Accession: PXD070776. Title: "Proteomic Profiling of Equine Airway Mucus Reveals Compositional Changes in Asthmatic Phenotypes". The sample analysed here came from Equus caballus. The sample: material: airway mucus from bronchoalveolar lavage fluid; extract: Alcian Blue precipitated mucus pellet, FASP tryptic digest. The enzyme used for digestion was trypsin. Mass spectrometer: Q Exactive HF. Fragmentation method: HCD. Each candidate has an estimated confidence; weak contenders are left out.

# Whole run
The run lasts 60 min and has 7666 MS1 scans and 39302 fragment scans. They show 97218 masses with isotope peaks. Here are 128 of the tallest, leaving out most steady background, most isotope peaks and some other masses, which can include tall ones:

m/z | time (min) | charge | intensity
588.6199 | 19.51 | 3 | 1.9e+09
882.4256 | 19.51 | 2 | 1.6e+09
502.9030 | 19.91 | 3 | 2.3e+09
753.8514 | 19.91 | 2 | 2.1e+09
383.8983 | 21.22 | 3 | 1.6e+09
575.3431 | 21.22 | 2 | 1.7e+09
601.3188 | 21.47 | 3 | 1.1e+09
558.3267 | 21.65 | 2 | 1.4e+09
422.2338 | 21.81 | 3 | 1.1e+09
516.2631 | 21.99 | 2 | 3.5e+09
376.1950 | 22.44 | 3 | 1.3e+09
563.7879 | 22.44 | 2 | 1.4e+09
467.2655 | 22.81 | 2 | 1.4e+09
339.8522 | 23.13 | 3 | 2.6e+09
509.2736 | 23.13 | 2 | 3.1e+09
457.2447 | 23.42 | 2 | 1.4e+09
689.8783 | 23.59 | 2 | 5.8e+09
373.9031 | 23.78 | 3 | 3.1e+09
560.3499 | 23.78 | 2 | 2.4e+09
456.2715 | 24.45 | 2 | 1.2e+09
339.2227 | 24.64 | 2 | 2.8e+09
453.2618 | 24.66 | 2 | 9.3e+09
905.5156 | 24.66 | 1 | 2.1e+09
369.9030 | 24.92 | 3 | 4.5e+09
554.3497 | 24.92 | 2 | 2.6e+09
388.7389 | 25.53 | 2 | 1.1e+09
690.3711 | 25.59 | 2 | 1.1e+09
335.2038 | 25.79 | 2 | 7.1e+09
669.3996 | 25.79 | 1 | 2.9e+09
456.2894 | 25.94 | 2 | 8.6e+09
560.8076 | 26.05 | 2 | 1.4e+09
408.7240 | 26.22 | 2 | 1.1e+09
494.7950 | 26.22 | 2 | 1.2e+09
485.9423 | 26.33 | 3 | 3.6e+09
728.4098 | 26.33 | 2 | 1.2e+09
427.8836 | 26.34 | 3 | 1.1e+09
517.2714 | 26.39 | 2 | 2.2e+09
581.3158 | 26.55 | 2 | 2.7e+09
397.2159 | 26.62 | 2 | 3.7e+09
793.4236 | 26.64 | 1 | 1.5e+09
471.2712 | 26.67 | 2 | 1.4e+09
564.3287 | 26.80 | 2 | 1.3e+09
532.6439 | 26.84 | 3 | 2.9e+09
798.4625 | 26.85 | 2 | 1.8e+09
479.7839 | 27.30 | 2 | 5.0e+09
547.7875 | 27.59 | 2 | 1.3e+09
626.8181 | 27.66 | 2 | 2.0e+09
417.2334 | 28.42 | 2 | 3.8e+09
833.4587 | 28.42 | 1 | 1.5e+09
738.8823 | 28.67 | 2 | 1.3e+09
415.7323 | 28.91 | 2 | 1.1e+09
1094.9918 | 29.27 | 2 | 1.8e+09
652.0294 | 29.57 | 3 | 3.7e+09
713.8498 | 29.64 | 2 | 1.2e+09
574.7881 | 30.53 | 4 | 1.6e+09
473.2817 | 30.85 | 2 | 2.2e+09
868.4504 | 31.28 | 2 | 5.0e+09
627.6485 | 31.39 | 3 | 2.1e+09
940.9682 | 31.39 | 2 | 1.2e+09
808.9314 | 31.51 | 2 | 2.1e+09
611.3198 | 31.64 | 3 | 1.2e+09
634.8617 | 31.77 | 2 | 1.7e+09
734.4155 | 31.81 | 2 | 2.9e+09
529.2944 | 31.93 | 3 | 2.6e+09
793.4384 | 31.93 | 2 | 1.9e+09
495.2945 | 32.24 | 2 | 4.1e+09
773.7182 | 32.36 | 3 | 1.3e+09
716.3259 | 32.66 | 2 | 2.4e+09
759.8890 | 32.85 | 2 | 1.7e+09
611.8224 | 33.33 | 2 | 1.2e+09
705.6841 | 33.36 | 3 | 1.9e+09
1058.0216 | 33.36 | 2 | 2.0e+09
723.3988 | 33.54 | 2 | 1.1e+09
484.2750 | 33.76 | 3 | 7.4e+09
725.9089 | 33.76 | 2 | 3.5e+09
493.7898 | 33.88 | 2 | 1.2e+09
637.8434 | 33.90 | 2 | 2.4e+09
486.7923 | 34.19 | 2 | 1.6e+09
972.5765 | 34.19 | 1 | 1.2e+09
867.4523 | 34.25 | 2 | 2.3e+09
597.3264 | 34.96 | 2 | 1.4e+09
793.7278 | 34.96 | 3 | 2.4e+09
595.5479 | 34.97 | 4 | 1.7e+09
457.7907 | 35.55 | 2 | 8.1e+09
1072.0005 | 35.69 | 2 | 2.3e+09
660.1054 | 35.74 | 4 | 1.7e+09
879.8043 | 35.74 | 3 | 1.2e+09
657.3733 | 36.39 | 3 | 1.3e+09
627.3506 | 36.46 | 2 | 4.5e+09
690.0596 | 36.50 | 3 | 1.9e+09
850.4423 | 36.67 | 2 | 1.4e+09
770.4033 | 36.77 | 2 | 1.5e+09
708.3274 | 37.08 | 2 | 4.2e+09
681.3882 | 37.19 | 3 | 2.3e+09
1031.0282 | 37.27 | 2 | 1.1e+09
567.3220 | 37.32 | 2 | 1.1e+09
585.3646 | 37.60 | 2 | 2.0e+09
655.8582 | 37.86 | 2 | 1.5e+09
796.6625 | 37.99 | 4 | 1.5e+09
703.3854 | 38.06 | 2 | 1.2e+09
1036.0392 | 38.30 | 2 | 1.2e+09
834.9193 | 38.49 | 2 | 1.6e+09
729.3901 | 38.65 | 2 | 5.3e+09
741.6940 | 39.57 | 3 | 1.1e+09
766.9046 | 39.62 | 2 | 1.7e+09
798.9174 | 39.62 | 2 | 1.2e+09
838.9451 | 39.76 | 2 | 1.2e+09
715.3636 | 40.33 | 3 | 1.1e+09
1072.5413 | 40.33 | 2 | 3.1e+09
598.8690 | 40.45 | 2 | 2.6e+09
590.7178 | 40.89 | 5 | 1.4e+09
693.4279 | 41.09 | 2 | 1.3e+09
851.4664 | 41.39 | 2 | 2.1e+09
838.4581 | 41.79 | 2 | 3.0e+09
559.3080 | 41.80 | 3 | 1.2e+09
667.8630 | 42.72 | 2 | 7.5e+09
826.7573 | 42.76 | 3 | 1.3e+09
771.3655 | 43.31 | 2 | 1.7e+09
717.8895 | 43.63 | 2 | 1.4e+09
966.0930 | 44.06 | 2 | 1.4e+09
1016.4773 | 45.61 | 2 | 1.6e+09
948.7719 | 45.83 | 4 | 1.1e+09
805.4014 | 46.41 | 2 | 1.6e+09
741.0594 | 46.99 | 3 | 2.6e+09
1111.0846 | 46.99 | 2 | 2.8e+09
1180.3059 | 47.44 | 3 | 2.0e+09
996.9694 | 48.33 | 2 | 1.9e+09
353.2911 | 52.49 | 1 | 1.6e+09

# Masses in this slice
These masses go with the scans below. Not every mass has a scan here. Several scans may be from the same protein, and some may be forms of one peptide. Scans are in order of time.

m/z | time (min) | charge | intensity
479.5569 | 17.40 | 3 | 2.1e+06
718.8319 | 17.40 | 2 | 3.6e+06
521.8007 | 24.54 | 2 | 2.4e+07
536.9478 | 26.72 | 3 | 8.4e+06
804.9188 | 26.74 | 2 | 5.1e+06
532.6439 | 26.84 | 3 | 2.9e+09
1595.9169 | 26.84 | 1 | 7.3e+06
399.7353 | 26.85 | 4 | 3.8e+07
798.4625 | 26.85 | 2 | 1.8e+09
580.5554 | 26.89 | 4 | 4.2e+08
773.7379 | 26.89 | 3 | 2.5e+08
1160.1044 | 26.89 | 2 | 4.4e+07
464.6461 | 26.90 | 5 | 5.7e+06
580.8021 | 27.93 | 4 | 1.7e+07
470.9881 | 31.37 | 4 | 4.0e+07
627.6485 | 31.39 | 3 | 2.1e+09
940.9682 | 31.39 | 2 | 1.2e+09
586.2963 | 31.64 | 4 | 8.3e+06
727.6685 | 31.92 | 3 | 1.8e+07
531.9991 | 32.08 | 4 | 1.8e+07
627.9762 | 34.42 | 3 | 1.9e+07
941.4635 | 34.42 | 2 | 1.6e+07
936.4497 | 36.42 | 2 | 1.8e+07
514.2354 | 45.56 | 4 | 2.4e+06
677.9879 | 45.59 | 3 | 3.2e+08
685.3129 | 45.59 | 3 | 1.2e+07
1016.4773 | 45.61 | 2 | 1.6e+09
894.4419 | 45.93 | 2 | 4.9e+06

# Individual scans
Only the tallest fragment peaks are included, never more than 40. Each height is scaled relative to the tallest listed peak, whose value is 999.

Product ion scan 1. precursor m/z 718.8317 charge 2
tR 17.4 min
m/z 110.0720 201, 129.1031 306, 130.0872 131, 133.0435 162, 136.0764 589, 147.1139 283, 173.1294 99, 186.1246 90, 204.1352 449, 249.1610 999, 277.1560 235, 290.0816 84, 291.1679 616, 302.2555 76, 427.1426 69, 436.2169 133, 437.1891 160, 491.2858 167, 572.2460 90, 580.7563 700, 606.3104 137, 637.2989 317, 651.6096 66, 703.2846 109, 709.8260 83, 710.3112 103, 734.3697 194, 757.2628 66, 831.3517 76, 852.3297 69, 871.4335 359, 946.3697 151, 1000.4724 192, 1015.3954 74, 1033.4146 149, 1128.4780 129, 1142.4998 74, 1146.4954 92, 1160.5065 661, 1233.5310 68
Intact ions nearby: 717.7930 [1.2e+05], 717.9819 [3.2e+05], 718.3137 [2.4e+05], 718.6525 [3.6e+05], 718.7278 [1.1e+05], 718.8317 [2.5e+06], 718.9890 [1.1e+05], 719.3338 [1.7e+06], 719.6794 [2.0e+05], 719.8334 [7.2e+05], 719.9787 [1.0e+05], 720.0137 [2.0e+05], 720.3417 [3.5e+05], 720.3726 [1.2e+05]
Matches: {"YIC[Carbamidomethyl]EHQDSISGK": "99%"}
Protein: Albumin (ALB, P35747)
Identified fragments: 110.0720 = H immonium | 129.1031 = y1-H2O | 130.0872 = y1-NH3 | 133.0435 = C(cam) immonium | 136.0764 = Y immonium | 147.1139 = y1 | 186.1246 = y2-H2O | 204.1352 = y2 | 249.1610 = a2 | 277.1560 = b2 | 290.0816 = int. C[Carbamidomethyl]E | 291.1679 = y3 | 427.1426 = int. C[Carbamidomethyl]EH | 436.2169 = y8²⁺ | 437.1891 = b3 | 491.2858 = y5 | 572.2460 = y10-NH3²⁺ | 580.7563 = y10²⁺ | 606.3104 = y6 | 637.2989 = y11²⁺ | 703.2846 = b5 | 709.8260 = prec-H2O²⁺ | 710.3112 = prec-NH3²⁺ | 734.3697 = y7 | 831.3517 = b6 | 871.4335 = y8 | 946.3697 = b7 | 1000.4724 = y9 | 1015.3954 = b8-H2O | 1033.4146 = b8 | 1128.4780 = b9-H2O | 1142.4998 = y10-H2O | 1146.4954 = b9 | 1160.5065 = y10 | 1233.5310 = b10

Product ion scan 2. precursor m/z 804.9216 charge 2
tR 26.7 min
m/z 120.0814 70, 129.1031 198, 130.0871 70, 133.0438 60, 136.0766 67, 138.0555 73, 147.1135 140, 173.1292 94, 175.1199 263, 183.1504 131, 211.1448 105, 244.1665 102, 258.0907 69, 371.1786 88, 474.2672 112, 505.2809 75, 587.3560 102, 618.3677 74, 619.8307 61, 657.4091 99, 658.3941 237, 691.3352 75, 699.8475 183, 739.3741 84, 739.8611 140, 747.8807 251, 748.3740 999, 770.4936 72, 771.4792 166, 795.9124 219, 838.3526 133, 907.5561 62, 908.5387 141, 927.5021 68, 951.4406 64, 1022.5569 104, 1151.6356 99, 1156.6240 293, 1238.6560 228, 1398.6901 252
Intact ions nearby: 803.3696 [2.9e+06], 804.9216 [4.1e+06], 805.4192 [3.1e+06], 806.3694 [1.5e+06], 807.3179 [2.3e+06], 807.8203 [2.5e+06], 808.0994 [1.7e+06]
Matches: {"LPC[Carbamidomethyl]SENHLALALN[Deamidated]R": "95%"}
Protein: Albumin (ALB, P35747)
Identified fragments: 133.0438 = C(cam) immonium | 175.1199 = y1 | 183.1504 = a2 | 211.1448 = b2 | 258.0907 = int. PC[Carbamidomethyl] | 371.1786 = b3 | 474.2672 = y4 | 587.3560 = y5 | 619.8307 = y11²⁺ | 658.3941 = y6 | 691.3352 = y12-NH3²⁺ | 699.8475 = y12²⁺ | 739.3741 = y13-H2O²⁺ | 739.8611 = y13-NH3²⁺ | 748.3740 = y13²⁺ | 771.4792 = y7 | 795.9124 = prec-H2O²⁺ | 838.3526 = b7 | 908.5387 = y8 | 951.4406 = b8 | 1151.6356 = y10 | 1238.6560 = y11 | 1398.6901 = y12

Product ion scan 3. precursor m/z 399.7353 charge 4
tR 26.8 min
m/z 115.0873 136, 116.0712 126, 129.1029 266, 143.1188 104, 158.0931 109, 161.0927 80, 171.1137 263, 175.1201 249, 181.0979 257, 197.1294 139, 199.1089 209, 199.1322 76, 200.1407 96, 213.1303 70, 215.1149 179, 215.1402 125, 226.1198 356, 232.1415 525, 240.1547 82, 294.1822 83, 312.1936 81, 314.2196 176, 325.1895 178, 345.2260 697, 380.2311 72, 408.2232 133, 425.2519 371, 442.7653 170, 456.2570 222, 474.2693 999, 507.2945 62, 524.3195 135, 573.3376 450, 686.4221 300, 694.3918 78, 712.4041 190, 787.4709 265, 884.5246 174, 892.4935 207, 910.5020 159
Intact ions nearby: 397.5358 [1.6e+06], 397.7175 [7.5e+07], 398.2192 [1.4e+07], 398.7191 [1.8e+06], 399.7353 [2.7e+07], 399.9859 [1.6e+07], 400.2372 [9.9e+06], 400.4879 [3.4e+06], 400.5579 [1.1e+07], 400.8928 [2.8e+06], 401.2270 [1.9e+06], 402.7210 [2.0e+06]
Matches: {"KAPQVSTPTLVEIGR": "99%"}
Protein: Albumin (ALB, P35747)
Identified fragments: 143.1188 = int. IG-CO | 158.0931 = y1-NH3 | 171.1137 = int. IG | 175.1201 = y1 | 181.0979 = int. TP-H2O | 197.1294 = int. TL-H2O | 199.1089 = int. TP | 200.1407 = b2 | 213.1303 = b4²⁺ | 215.1149 = y2-NH3 | 215.1402 = int. TL | 226.1198 = int. PQ | 232.1415 = y2 | 294.1822 = int. PTL-H2O | 312.1936 = int. PTL | 325.1895 = int. PQV | 345.2260 = y3 | 408.2232 = b4-NH3 | 425.2519 = b4 | 442.7653 = y8²⁺ | 456.2570 = y4-H2O | 474.2693 = y4 | 507.2945 = b5-NH3 | 524.3195 = b5 | 573.3376 = y5 | 686.4221 = y6 | 694.3918 = b7-H2O | 712.4041 = b7 | 787.4709 = y7 | 884.5246 = y8 | 892.4935 = b9-H2O | 910.5020 = b9

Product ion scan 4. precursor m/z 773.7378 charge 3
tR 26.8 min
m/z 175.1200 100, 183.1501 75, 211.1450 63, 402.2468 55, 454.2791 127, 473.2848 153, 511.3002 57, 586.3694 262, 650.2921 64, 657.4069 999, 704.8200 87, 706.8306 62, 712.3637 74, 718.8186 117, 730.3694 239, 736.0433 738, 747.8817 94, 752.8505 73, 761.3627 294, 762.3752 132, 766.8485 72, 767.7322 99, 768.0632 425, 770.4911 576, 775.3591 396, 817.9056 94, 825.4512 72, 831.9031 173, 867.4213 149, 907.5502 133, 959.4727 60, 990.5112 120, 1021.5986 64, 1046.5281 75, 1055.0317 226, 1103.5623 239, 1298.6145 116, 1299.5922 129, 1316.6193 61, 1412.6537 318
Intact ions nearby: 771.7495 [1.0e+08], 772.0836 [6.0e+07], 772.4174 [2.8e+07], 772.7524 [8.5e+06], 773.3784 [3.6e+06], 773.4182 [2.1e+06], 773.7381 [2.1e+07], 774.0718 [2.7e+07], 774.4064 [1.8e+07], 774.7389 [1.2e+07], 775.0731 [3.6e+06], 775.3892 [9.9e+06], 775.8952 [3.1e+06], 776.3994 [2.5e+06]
Relative to scan 2, the neutral mass is about 710.36 Da heavier. Recurring here: scan 2's b2 and y1. Moved by the same mass, divided by the ion's charge: that scan's y12²⁺ to 1055.0317 (y18²⁺ here), y13²⁺ to 1103.5623 (y19²⁺ here).
Matches: {"LPESERLPC[Carbamidomethyl]SENHLALALNR": "99%"}
Protein: Albumin (ALB, P35747)
Identified fragments: 175.1200 = y1 | 183.1501 = a2 | 211.1450 = b2 | 402.2468 = y3 | 454.2791 = y8²⁺ | 473.2848 = y4 | 511.3002 = y9²⁺ | 586.3694 = y5 | 657.4069 = y6 | 706.8306 = b12²⁺ | 712.3637 = b6 | 736.0433 = y19³⁺ | 747.8817 = y13²⁺ | 766.8485 = b13-NH3²⁺ | 767.7322 = prec-H2O³⁺ | 768.0632 = prec-NH3³⁺ | 770.4911 = y7 | 775.3591 = b13²⁺ | 825.4512 = b7 | 831.9031 = b14²⁺ | 867.4213 = b15²⁺ | 907.5502 = y8 | 990.5112 = y17²⁺ | 1021.5986 = y9 | 1046.5281 = y18-NH3²⁺ | 1055.0317 = y18²⁺ | 1103.5623 = y19²⁺ | 1298.6145 = b11 | 1412.6537 = b12

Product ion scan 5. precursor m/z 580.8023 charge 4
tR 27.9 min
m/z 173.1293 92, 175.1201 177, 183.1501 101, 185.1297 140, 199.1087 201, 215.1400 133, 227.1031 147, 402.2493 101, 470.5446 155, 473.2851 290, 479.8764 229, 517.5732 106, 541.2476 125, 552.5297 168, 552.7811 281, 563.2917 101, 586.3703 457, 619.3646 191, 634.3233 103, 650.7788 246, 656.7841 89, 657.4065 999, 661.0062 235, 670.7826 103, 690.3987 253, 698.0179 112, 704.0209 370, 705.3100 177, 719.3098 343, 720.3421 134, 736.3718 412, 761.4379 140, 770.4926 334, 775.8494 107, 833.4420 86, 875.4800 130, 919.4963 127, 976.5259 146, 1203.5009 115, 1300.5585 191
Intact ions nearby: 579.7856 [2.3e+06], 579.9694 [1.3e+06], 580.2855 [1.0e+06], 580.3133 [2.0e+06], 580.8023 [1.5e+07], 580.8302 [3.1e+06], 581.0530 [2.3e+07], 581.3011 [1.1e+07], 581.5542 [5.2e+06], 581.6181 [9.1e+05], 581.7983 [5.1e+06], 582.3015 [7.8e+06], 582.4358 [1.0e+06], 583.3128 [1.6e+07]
Compared with scan 4, this peptide measures about 0.99 Da heavier. Recurring here: that scan's y1, y3, y4, y5, y6 and y7. Shifted by that mass, divided by the ion's charge: scan 4's b13²⁺ to 775.8494, y19³⁺ to 736.3718.
Matches: {"LPESERLPC[Carbamidomethyl]SEN[Deamidated]HLALALNR": "70%"}
Protein: Albumin (ALB, P35747), if the peptide is right
Identified fragments: 175.1201 = y1 | 183.1501 = a2 | 185.1297 = int. LA | 199.1087 = int. PE-CO | 227.1031 = int. PE | 402.2493 = y3 | 473.2851 = y4 | 517.5732 = b13³⁺ | 552.5297 = y19⁴⁺ | 552.7811 = y19⁴⁺ M+1 | 586.3703 = y5 | 657.4065 = y6 | 661.0062 = y17³⁺ | 704.0209 = y18³⁺ | 736.3718 = y19³⁺ | 770.4926 = y7 | 775.8494 = b13²⁺

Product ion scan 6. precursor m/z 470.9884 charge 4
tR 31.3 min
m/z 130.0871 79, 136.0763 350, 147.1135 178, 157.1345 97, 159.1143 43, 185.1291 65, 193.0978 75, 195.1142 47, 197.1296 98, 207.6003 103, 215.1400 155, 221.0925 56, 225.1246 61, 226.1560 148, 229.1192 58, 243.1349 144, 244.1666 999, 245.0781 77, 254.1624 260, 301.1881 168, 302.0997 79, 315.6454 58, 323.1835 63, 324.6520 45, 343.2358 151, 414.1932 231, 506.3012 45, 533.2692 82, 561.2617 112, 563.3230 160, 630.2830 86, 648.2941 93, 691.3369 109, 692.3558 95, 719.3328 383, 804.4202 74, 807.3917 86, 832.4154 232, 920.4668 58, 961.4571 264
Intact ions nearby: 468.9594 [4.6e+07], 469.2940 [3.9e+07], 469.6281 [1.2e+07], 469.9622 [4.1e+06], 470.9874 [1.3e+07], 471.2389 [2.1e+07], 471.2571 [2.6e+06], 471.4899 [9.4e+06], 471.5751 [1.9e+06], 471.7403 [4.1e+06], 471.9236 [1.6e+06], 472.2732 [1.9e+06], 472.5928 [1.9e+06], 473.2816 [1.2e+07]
Matches: {"RPC[Carbamidomethyl]FSALELDEGYVPK": "99%"}
Protein: Albumin (ALB, P35747)
Identified fragments: 130.0871 = y1-NH3 | 136.0763 = Y immonium | 147.1135 = y1 | 157.1345 = int. AL-CO | 185.1291 = int. AL | 193.0978 = int. GY-CO | 197.1296 = int. VP | 207.6003 = b3²⁺ | 215.1400 = int. LE-CO | 221.0925 = int. GY | 225.1246 = int. LE-H2O | 226.1560 = y2-H2O | 229.1192 = int. LD | 243.1349 = int. LE | 244.1666 = y2 | 245.0781 = int. DE | 254.1624 = b2 | 302.0997 = int. DEG | 315.6454 = b5-H2O²⁺ | 324.6520 = b5²⁺ | 343.2358 = y3 | 414.1932 = b3 | 506.3012 = y4 | 533.2692 = a4 | 561.2617 = b4 | 563.3230 = y5 | 630.2830 = b5-H2O | 648.2941 = b5 | 691.3369 = a6 | 719.3328 = b6 | 804.4202 = a7 | 807.3917 = y7 | 832.4154 = b7 | 961.4571 = b8

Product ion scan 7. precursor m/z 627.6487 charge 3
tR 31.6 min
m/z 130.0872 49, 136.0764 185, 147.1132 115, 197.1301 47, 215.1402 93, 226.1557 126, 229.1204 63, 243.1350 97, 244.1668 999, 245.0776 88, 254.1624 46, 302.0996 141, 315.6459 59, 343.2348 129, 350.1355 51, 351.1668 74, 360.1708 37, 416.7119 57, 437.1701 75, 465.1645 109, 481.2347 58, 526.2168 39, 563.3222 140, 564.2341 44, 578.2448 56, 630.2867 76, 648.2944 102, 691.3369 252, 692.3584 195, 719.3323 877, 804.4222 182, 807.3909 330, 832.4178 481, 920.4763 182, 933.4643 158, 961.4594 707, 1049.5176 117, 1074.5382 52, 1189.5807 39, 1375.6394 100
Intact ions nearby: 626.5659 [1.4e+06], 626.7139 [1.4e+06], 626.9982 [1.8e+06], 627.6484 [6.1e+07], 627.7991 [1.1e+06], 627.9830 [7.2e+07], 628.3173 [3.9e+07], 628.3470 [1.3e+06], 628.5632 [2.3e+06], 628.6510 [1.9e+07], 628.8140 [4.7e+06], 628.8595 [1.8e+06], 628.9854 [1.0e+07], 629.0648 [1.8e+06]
The same neutral mass as scan 6, at another charge and at about the same time. Recurring here: that scan's b6, b7, b8, y1, y2, y3, y5 and y7.
Matches: {"RPC[Carbamidomethyl]FSALELDEGYVPK": "99%"}
Protein: Albumin (ALB, P35747)
Identified fragments: 130.0872 = y1-NH3 | 136.0764 = Y immonium | 147.1132 = y1 | 197.1301 = int. VP | 215.1402 = int. LE-CO | 226.1557 = y2-H2O | 229.1204 = int. LD | 243.1350 = int. LE | 244.1668 = y2 | 245.0776 = int. DE | 254.1624 = b2 | 302.0996 = int. DEG | 315.6459 = b5-H2O²⁺ | 343.2348 = y3 | 350.1355 = int. EGY | 351.1668 = b6-H2O²⁺ | 360.1708 = b6²⁺ | 416.7119 = b7²⁺ | 465.1645 = int. DEGY | 481.2347 = b8²⁺ | 563.3222 = y5 | 630.2867 = b5-H2O | 648.2944 = b5 | 691.3369 = a6 | 692.3584 = y6 | 719.3323 = b6 | 804.4222 = a7 | 807.3909 = y7 | 832.4178 = b7 | 920.4763 = y8 | 933.4643 = a8 | 961.4594 = b8 | 1049.5176 = y9 | 1074.5382 = b9 | 1189.5807 = b10 | 1375.6394 = b12

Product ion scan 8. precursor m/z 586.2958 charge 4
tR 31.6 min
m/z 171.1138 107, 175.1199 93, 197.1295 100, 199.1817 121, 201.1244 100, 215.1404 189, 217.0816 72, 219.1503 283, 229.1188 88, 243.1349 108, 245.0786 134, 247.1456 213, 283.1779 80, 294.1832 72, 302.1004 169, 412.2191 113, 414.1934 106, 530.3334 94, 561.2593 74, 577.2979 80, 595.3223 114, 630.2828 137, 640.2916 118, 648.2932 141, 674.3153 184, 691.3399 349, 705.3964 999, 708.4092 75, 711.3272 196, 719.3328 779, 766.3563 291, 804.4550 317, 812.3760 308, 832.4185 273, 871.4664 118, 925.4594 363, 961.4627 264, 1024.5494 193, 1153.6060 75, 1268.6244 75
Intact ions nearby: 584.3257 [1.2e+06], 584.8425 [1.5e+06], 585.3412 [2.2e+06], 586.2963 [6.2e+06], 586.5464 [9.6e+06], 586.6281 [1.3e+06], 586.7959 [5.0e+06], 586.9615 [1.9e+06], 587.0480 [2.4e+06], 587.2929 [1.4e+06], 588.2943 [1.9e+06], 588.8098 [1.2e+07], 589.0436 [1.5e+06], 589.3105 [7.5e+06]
Compared with scan 6, this peptide measures about 461.23 Da heavier. The peaks in common include that scan's b3, b4, b5, b6, b7 and b8. Moved by the same mass: that scan's y2 to 705.3964 (y5 here), y3 to 804.4550 (y6 here), y5 to 1024.5494 (y8 here), y7 to 1268.6244 (y10 here).
Matches: {"RPC[Carbamidomethyl]FSALELDEGYVPK[Carbamidomethyl]EFK": "70%"}
Protein: Albumin (ALB, P35747), if the peptide is right
Identified fragments: 197.1295 = int. VP | 201.1244 = int. LD-CO | 215.1404 = int. LE-CO | 217.0816 = int. DE-CO | 229.1188 = int. LD | 243.1349 = int. LE | 245.0786 = int. DE | 283.1779 = int. PK[Carbamidomethyl] | 294.1832 = y2 | 302.1004 = int. DEG | 412.2191 = int. PK[Carbamidomethyl]E | 414.1934 = b3 | 561.2593 = b4 | 577.2979 = y9²⁺ | 630.2828 = b5-H2O | 648.2932 = b5 | 691.3399 = a6 | 705.3964 = y5 | 719.3328 = b6 | 804.4550 = y6 | 832.4185 = b7 | 961.4627 = b8 | 1024.5494 = y8 | 1153.6060 = y9 | 1268.6244 = y10

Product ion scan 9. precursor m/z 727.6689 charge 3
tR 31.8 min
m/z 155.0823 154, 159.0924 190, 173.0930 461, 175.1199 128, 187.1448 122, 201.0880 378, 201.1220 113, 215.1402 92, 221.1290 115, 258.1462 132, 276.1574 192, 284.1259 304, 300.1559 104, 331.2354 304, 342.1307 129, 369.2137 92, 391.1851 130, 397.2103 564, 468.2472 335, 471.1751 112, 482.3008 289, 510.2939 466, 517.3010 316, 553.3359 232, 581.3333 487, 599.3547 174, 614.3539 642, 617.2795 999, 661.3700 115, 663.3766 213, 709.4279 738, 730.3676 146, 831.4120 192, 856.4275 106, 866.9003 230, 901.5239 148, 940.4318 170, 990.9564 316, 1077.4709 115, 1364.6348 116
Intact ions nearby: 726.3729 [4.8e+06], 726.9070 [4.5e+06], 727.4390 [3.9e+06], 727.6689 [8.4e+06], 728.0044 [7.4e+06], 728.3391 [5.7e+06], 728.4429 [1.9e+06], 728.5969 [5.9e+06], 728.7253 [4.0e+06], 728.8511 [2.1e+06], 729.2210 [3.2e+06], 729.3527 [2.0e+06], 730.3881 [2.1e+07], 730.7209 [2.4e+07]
Matches: {"AETFTFH[Carbamidomethyl]ADIC[Carbamidomethyl]TLPEDEK": "70%"}
Protein: Albumin (ALB, P35747), if the peptide is right
Identified fragments: 173.0930 = a2 | 201.0880 = b2 | 258.1462 = y2-H2O | 276.1574 = y2 | 284.1259 = b3-H2O | 300.1559 = int. ADI | 342.1307 = int. PED | 391.1851 = y3 | 471.1751 = int. PEDE | 617.2795 = y5 | 730.3676 = y6 | 831.4120 = y7 | 866.9003 = y14²⁺ | 940.4318 = y15²⁺ | 990.9564 = y16²⁺ | 1077.4709 = b9

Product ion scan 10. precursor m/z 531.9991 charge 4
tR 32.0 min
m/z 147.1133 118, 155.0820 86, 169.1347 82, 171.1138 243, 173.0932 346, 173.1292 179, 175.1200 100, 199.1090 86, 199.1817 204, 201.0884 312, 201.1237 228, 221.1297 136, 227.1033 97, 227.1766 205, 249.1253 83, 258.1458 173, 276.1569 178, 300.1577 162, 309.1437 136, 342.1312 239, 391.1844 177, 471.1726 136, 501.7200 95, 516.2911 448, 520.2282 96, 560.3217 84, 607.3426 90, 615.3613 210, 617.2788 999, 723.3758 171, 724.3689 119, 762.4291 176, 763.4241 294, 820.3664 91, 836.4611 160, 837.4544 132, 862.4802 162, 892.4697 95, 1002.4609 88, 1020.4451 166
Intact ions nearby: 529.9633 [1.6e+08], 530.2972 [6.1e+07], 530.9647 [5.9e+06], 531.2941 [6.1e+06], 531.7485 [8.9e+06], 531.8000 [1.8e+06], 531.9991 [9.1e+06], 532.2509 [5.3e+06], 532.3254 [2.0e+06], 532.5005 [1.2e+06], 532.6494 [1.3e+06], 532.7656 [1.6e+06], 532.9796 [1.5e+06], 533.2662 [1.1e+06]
Matches: {"AETFTFHADIC[Carbamidomethyl]TLPEDEK picked at isotope +1": "90%"}
Protein: Albumin (ALB, P35747)
Identified fragments: 147.1133 = y1 | 173.0932 = a2 | 201.0884 = b2 | 258.1458 = y2-H2O | 276.1569 = y2 | 300.1577 = int. ADI | 309.1437 = y5²⁺ | 342.1312 = int. PED | 391.1844 = y3 | 471.1726 = int. PEDE | 501.7200 = b9-H2O²⁺ | 520.2282 = y4 | 617.2788 = y5 | 1020.4451 = b9

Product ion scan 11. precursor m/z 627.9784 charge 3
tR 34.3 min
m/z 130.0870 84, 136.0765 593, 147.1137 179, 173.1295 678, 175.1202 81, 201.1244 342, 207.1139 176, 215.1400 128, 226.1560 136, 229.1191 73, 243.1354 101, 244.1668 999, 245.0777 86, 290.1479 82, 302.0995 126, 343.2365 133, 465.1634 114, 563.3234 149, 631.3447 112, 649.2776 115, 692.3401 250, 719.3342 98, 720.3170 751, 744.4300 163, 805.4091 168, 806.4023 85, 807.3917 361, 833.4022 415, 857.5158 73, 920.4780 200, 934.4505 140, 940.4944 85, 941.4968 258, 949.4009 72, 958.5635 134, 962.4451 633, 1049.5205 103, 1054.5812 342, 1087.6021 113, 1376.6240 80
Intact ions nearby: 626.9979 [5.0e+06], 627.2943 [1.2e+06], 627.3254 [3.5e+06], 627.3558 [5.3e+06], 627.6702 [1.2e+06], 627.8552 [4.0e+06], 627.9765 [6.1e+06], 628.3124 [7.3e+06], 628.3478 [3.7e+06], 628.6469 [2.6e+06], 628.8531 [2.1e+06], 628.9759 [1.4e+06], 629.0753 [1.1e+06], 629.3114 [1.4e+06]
Matches: no reliable match

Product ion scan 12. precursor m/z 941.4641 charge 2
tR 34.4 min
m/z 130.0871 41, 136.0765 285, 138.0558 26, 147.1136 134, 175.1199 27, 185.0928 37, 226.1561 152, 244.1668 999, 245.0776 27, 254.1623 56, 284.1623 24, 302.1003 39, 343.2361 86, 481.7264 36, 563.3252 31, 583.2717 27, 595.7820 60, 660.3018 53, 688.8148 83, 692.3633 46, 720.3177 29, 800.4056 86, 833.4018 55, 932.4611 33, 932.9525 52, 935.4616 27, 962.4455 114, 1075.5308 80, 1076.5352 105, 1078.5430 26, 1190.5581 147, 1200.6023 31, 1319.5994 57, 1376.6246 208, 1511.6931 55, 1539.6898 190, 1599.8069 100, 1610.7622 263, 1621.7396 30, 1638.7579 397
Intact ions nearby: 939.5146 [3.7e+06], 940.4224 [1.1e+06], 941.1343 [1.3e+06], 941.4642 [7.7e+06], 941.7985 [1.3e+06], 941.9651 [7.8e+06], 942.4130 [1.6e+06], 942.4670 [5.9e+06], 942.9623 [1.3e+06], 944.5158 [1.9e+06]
Matches: not identified

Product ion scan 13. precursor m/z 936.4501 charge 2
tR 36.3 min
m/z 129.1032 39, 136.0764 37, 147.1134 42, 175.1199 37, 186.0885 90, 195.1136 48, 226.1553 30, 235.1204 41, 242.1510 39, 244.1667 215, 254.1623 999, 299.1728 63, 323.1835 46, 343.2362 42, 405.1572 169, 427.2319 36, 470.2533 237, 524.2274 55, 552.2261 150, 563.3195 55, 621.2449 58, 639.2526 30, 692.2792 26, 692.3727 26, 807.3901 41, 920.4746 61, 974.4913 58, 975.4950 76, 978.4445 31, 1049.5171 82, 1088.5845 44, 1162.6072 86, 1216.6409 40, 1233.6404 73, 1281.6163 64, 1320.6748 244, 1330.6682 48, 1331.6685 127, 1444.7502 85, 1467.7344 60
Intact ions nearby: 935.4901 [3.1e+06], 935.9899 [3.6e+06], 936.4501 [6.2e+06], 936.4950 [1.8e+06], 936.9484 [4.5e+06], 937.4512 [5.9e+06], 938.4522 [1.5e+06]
Relative to scan 7, this peptide measures about 9.04 Da lighter. Recurring here: that scan's y1, y2, y3, y5, y6, y7, y8 and y9. Shifted by that mass: scan 7's b5 to 639.2526.
Matches: {"RPC[Trioxidation]FSALELDEGYVPK": "85%"}
Protein: Albumin (ALB, P35747)
Identified fragments: 129.1032 = y1-H2O | 136.0764 = Y immonium | 147.1134 = y1 | 226.1553 = y2-H2O | 244.1667 = y2 | 254.1623 = b2 | 343.2362 = y3 | 405.1572 = b3 | 524.2274 = a4 | 552.2261 = b4 | 563.3195 = y5 | 621.2449 = b5-H2O | 639.2526 = b5 | 692.2792 = b6-H2O | 692.3727 = y6 | 807.3901 = y7 | 920.4746 = y8 | 1049.5171 = y9 | 1162.6072 = y10 | 1233.6404 = y11 | 1320.6748 = y12 | 1467.7344 = y13

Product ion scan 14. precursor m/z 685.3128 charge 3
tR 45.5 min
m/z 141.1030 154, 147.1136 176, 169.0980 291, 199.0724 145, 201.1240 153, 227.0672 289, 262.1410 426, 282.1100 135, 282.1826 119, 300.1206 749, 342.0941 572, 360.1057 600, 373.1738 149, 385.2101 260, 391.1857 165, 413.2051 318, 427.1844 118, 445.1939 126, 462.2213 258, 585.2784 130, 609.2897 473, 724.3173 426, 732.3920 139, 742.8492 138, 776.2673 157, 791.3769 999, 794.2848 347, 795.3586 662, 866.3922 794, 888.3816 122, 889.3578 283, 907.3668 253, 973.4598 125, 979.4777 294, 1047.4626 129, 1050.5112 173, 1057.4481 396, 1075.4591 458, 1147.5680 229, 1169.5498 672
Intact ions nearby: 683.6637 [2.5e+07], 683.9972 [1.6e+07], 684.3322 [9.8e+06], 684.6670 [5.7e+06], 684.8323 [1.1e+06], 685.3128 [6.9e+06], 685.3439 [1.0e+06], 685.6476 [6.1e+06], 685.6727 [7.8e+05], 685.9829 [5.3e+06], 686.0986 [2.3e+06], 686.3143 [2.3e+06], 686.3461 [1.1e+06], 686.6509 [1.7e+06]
Matches: {"EDDLPSDLPALAADFAEDK plus a sodium ion in place of a proton (+21.982 Da), site not determined": "90%"}
Protein: Albumin (ALB, P35747)
Identified fragments: 141.1030 = int. PA-CO | 147.1136 = y1 | 169.0980 = int. PA | 227.0672 = b2-H2O | 262.1410 = y2 | 282.1826 = int. LPA | 342.0941 = b3-H2O | 360.1057 = b3 | 373.1738 = y3-H2O | 391.1857 = y3 | 413.2051 = int. DLPS | 445.1939 = y4-NH3 | 462.2213 = y4 | 609.2897 = y5 | 724.3173 = y6 | 742.8492 = y14²⁺ | 776.2673 = b7-H2O | 791.3769 = y15²⁺ | 794.2848 = b7 | 795.3586 = y7 | 866.3922 = y8 | 889.3578 = b8-H2O | 907.3668 = b8 | 979.4777 = y9 | 1047.4626 = a10 | 1050.5112 = y10 | 1057.4481 = b10-H2O | 1075.4591 = b10 | 1147.5680 = y11

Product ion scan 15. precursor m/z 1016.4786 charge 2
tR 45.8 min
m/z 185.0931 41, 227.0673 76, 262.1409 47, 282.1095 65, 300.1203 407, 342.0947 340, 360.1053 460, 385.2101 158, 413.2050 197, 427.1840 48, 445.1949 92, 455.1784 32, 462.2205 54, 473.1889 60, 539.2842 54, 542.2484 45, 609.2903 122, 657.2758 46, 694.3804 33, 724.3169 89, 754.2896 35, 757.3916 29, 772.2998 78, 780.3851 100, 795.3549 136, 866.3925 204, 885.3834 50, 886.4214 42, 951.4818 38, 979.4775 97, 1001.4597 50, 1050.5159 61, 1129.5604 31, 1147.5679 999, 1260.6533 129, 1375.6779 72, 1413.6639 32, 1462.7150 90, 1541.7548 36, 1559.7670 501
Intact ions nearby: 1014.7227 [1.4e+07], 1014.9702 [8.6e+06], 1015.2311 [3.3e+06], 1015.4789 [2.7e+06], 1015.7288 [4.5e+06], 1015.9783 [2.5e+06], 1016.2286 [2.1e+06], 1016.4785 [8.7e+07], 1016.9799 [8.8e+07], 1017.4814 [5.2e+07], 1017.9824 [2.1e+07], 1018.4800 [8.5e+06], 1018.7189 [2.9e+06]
Relative to scan 14, the neutral mass is about 21.97 Da lighter. Recurring here: scan 14's y4, y5, y6, y7, y8, y9, y10 and y11. Shifted by that mass, divided by the ion's charge: scan 14's b7 to 772.2998, b8 to 885.3834, y15²⁺ to 780.3851.
Matches: {"EDDLPSDLPALAADFAEDK": "99%"}
Protein: Albumin (ALB, P35747)
Identified fragments: 185.0931 = int. PS | 227.0673 = b2-H2O | 262.1409 = y2 | 282.1095 = int. PSD-H2O | 300.1203 = int. PSD | 342.0947 = b3-H2O | 360.1053 = b3 | 413.2050 = int. DLPS | 445.1949 = y4-NH3 | 455.1784 = b4-H2O | 462.2205 = y4 | 473.1889 = b4 | 539.2842 = int. PALAAD | 609.2903 = y5 | 657.2758 = b6 | 724.3169 = y6 | 754.2896 = b7-H2O | 772.2998 = b7 | 780.3851 = y15²⁺ | 795.3549 = y7 | 866.3925 = y8 | 885.3834 = b8 | 979.4775 = y9 | 1050.5159 = y10 | 1129.5604 = y11-H2O | 1147.5679 = y11 | 1260.6533 = y12 | 1375.6779 = y13 | 1462.7150 = y14 | 1541.7548 = y15-H2O | 1559.7670 = y15

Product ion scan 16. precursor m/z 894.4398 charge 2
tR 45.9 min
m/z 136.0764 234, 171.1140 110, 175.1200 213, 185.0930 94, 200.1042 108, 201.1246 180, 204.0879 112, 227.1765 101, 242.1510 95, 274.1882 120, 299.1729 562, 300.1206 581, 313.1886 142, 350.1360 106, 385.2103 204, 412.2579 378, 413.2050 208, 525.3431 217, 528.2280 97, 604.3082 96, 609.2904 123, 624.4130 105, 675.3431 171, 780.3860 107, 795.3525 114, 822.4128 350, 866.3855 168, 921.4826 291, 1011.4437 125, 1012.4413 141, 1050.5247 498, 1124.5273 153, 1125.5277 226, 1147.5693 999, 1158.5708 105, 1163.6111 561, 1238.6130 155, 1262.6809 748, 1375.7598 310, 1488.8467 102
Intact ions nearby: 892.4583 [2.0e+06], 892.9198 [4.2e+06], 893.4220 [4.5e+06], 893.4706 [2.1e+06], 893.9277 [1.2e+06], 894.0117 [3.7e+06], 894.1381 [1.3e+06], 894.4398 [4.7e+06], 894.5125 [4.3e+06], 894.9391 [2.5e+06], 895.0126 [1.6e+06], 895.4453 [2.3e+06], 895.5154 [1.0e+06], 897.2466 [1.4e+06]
Against scan 15, this peptide measures about 244.08 Da lighter. Recurring here: scan 15's y5, y7, y8, y10, y11 and y15²⁺. Shifted by that mass: scan 15's b6 to 413.2050 (b4 here), b7 to 528.2280 (b5 here).
Matches: {"DLPSDLPALAADFAEDK": "99%"}
Protein: Albumin (ALB, P35747)
Identified fragments: 201.1246 = a2 | 300.1206 = int. PSD | 385.2103 = a4 | 413.2050 = b4 | 528.2280 = b5 | 609.2904 = y5 | 780.3860 = y15²⁺ | 795.3525 = y7 | 866.3855 = y8 | 1050.5247 = y10 | 1147.5693 = y11

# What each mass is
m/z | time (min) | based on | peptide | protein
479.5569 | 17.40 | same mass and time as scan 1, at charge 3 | YIC[Carbamidomethyl]EHQDSISGK | ALB
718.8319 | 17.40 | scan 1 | YIC[Carbamidomethyl]EHQDSISGK | ALB
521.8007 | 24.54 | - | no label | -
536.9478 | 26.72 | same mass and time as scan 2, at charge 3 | LPC[Carbamidomethyl]SENHLALALN[Deamidated]R | ALB
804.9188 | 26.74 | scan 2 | LPC[Carbamidomethyl]SENHLALALN[Deamidated]R | ALB
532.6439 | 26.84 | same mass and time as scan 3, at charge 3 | KAPQVSTPTLVEIGR | ALB
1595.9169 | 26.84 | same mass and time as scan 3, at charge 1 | KAPQVSTPTLVEIGR | ALB
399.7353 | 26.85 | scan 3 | KAPQVSTPTLVEIGR | ALB
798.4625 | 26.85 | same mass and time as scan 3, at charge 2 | KAPQVSTPTLVEIGR | ALB
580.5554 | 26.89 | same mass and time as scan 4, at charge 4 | LPESERLPC[Carbamidomethyl]SENHLALALNR | ALB
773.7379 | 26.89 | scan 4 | LPESERLPC[Carbamidomethyl]SENHLALALNR | ALB
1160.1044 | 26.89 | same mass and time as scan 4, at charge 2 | LPESERLPC[Carbamidomethyl]SENHLALALNR | ALB
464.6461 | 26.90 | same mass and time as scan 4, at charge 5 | LPESERLPC[Carbamidomethyl]SENHLALALNR | ALB
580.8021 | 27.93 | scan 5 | LPESERLPC[Carbamidomethyl]SEN[Deamidated]HLALALNR (uncertain) | ALB, if the peptide is right
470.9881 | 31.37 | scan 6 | RPC[Carbamidomethyl]FSALELDEGYVPK | ALB
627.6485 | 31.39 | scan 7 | RPC[Carbamidomethyl]FSALELDEGYVPK | ALB
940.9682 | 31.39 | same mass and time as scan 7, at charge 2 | RPC[Carbamidomethyl]FSALELDEGYVPK | ALB
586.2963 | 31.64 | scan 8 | RPC[Carbamidomethyl]FSALELDEGYVPK[Carbamidomethyl]EFK (uncertain) | ALB, if the peptide is right
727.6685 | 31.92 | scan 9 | AETFTFH[Carbamidomethyl]ADIC[Carbamidomethyl]TLPEDEK (uncertain) | ALB, if the peptide is right
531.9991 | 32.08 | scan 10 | AETFTFHADIC[Carbamidomethyl]TLPEDEK picked at isotope +1 | ALB
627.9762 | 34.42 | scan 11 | no label | -
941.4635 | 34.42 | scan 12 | no label | -
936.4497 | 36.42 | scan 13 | RPC[Trioxidation]FSALELDEGYVPK | ALB
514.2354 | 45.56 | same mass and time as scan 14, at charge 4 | EDDLPSDLPALAADFAEDK plus a sodium ion in place of a proton (+21.982 Da), site not determined | ALB
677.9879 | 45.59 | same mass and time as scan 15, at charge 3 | EDDLPSDLPALAADFAEDK | ALB
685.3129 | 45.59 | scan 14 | EDDLPSDLPALAADFAEDK plus a sodium ion in place of a proton (+21.982 Da), site not determined | ALB
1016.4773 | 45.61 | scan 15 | EDDLPSDLPALAADFAEDK | ALB
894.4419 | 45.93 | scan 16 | DLPSDLPALAADFAEDK | ALB

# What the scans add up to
- Scans 1, 2, 3, 4, 6, 7, 10, 13, 14, 15 and 16: 8 peptides of Albumin (ALB, P35747). These scans cover residues 286-297, 318-336, 437-451, 463-482, 508-523 and 527-544 of its 607 residues. Scans 5, 8 and 9 may belong here too.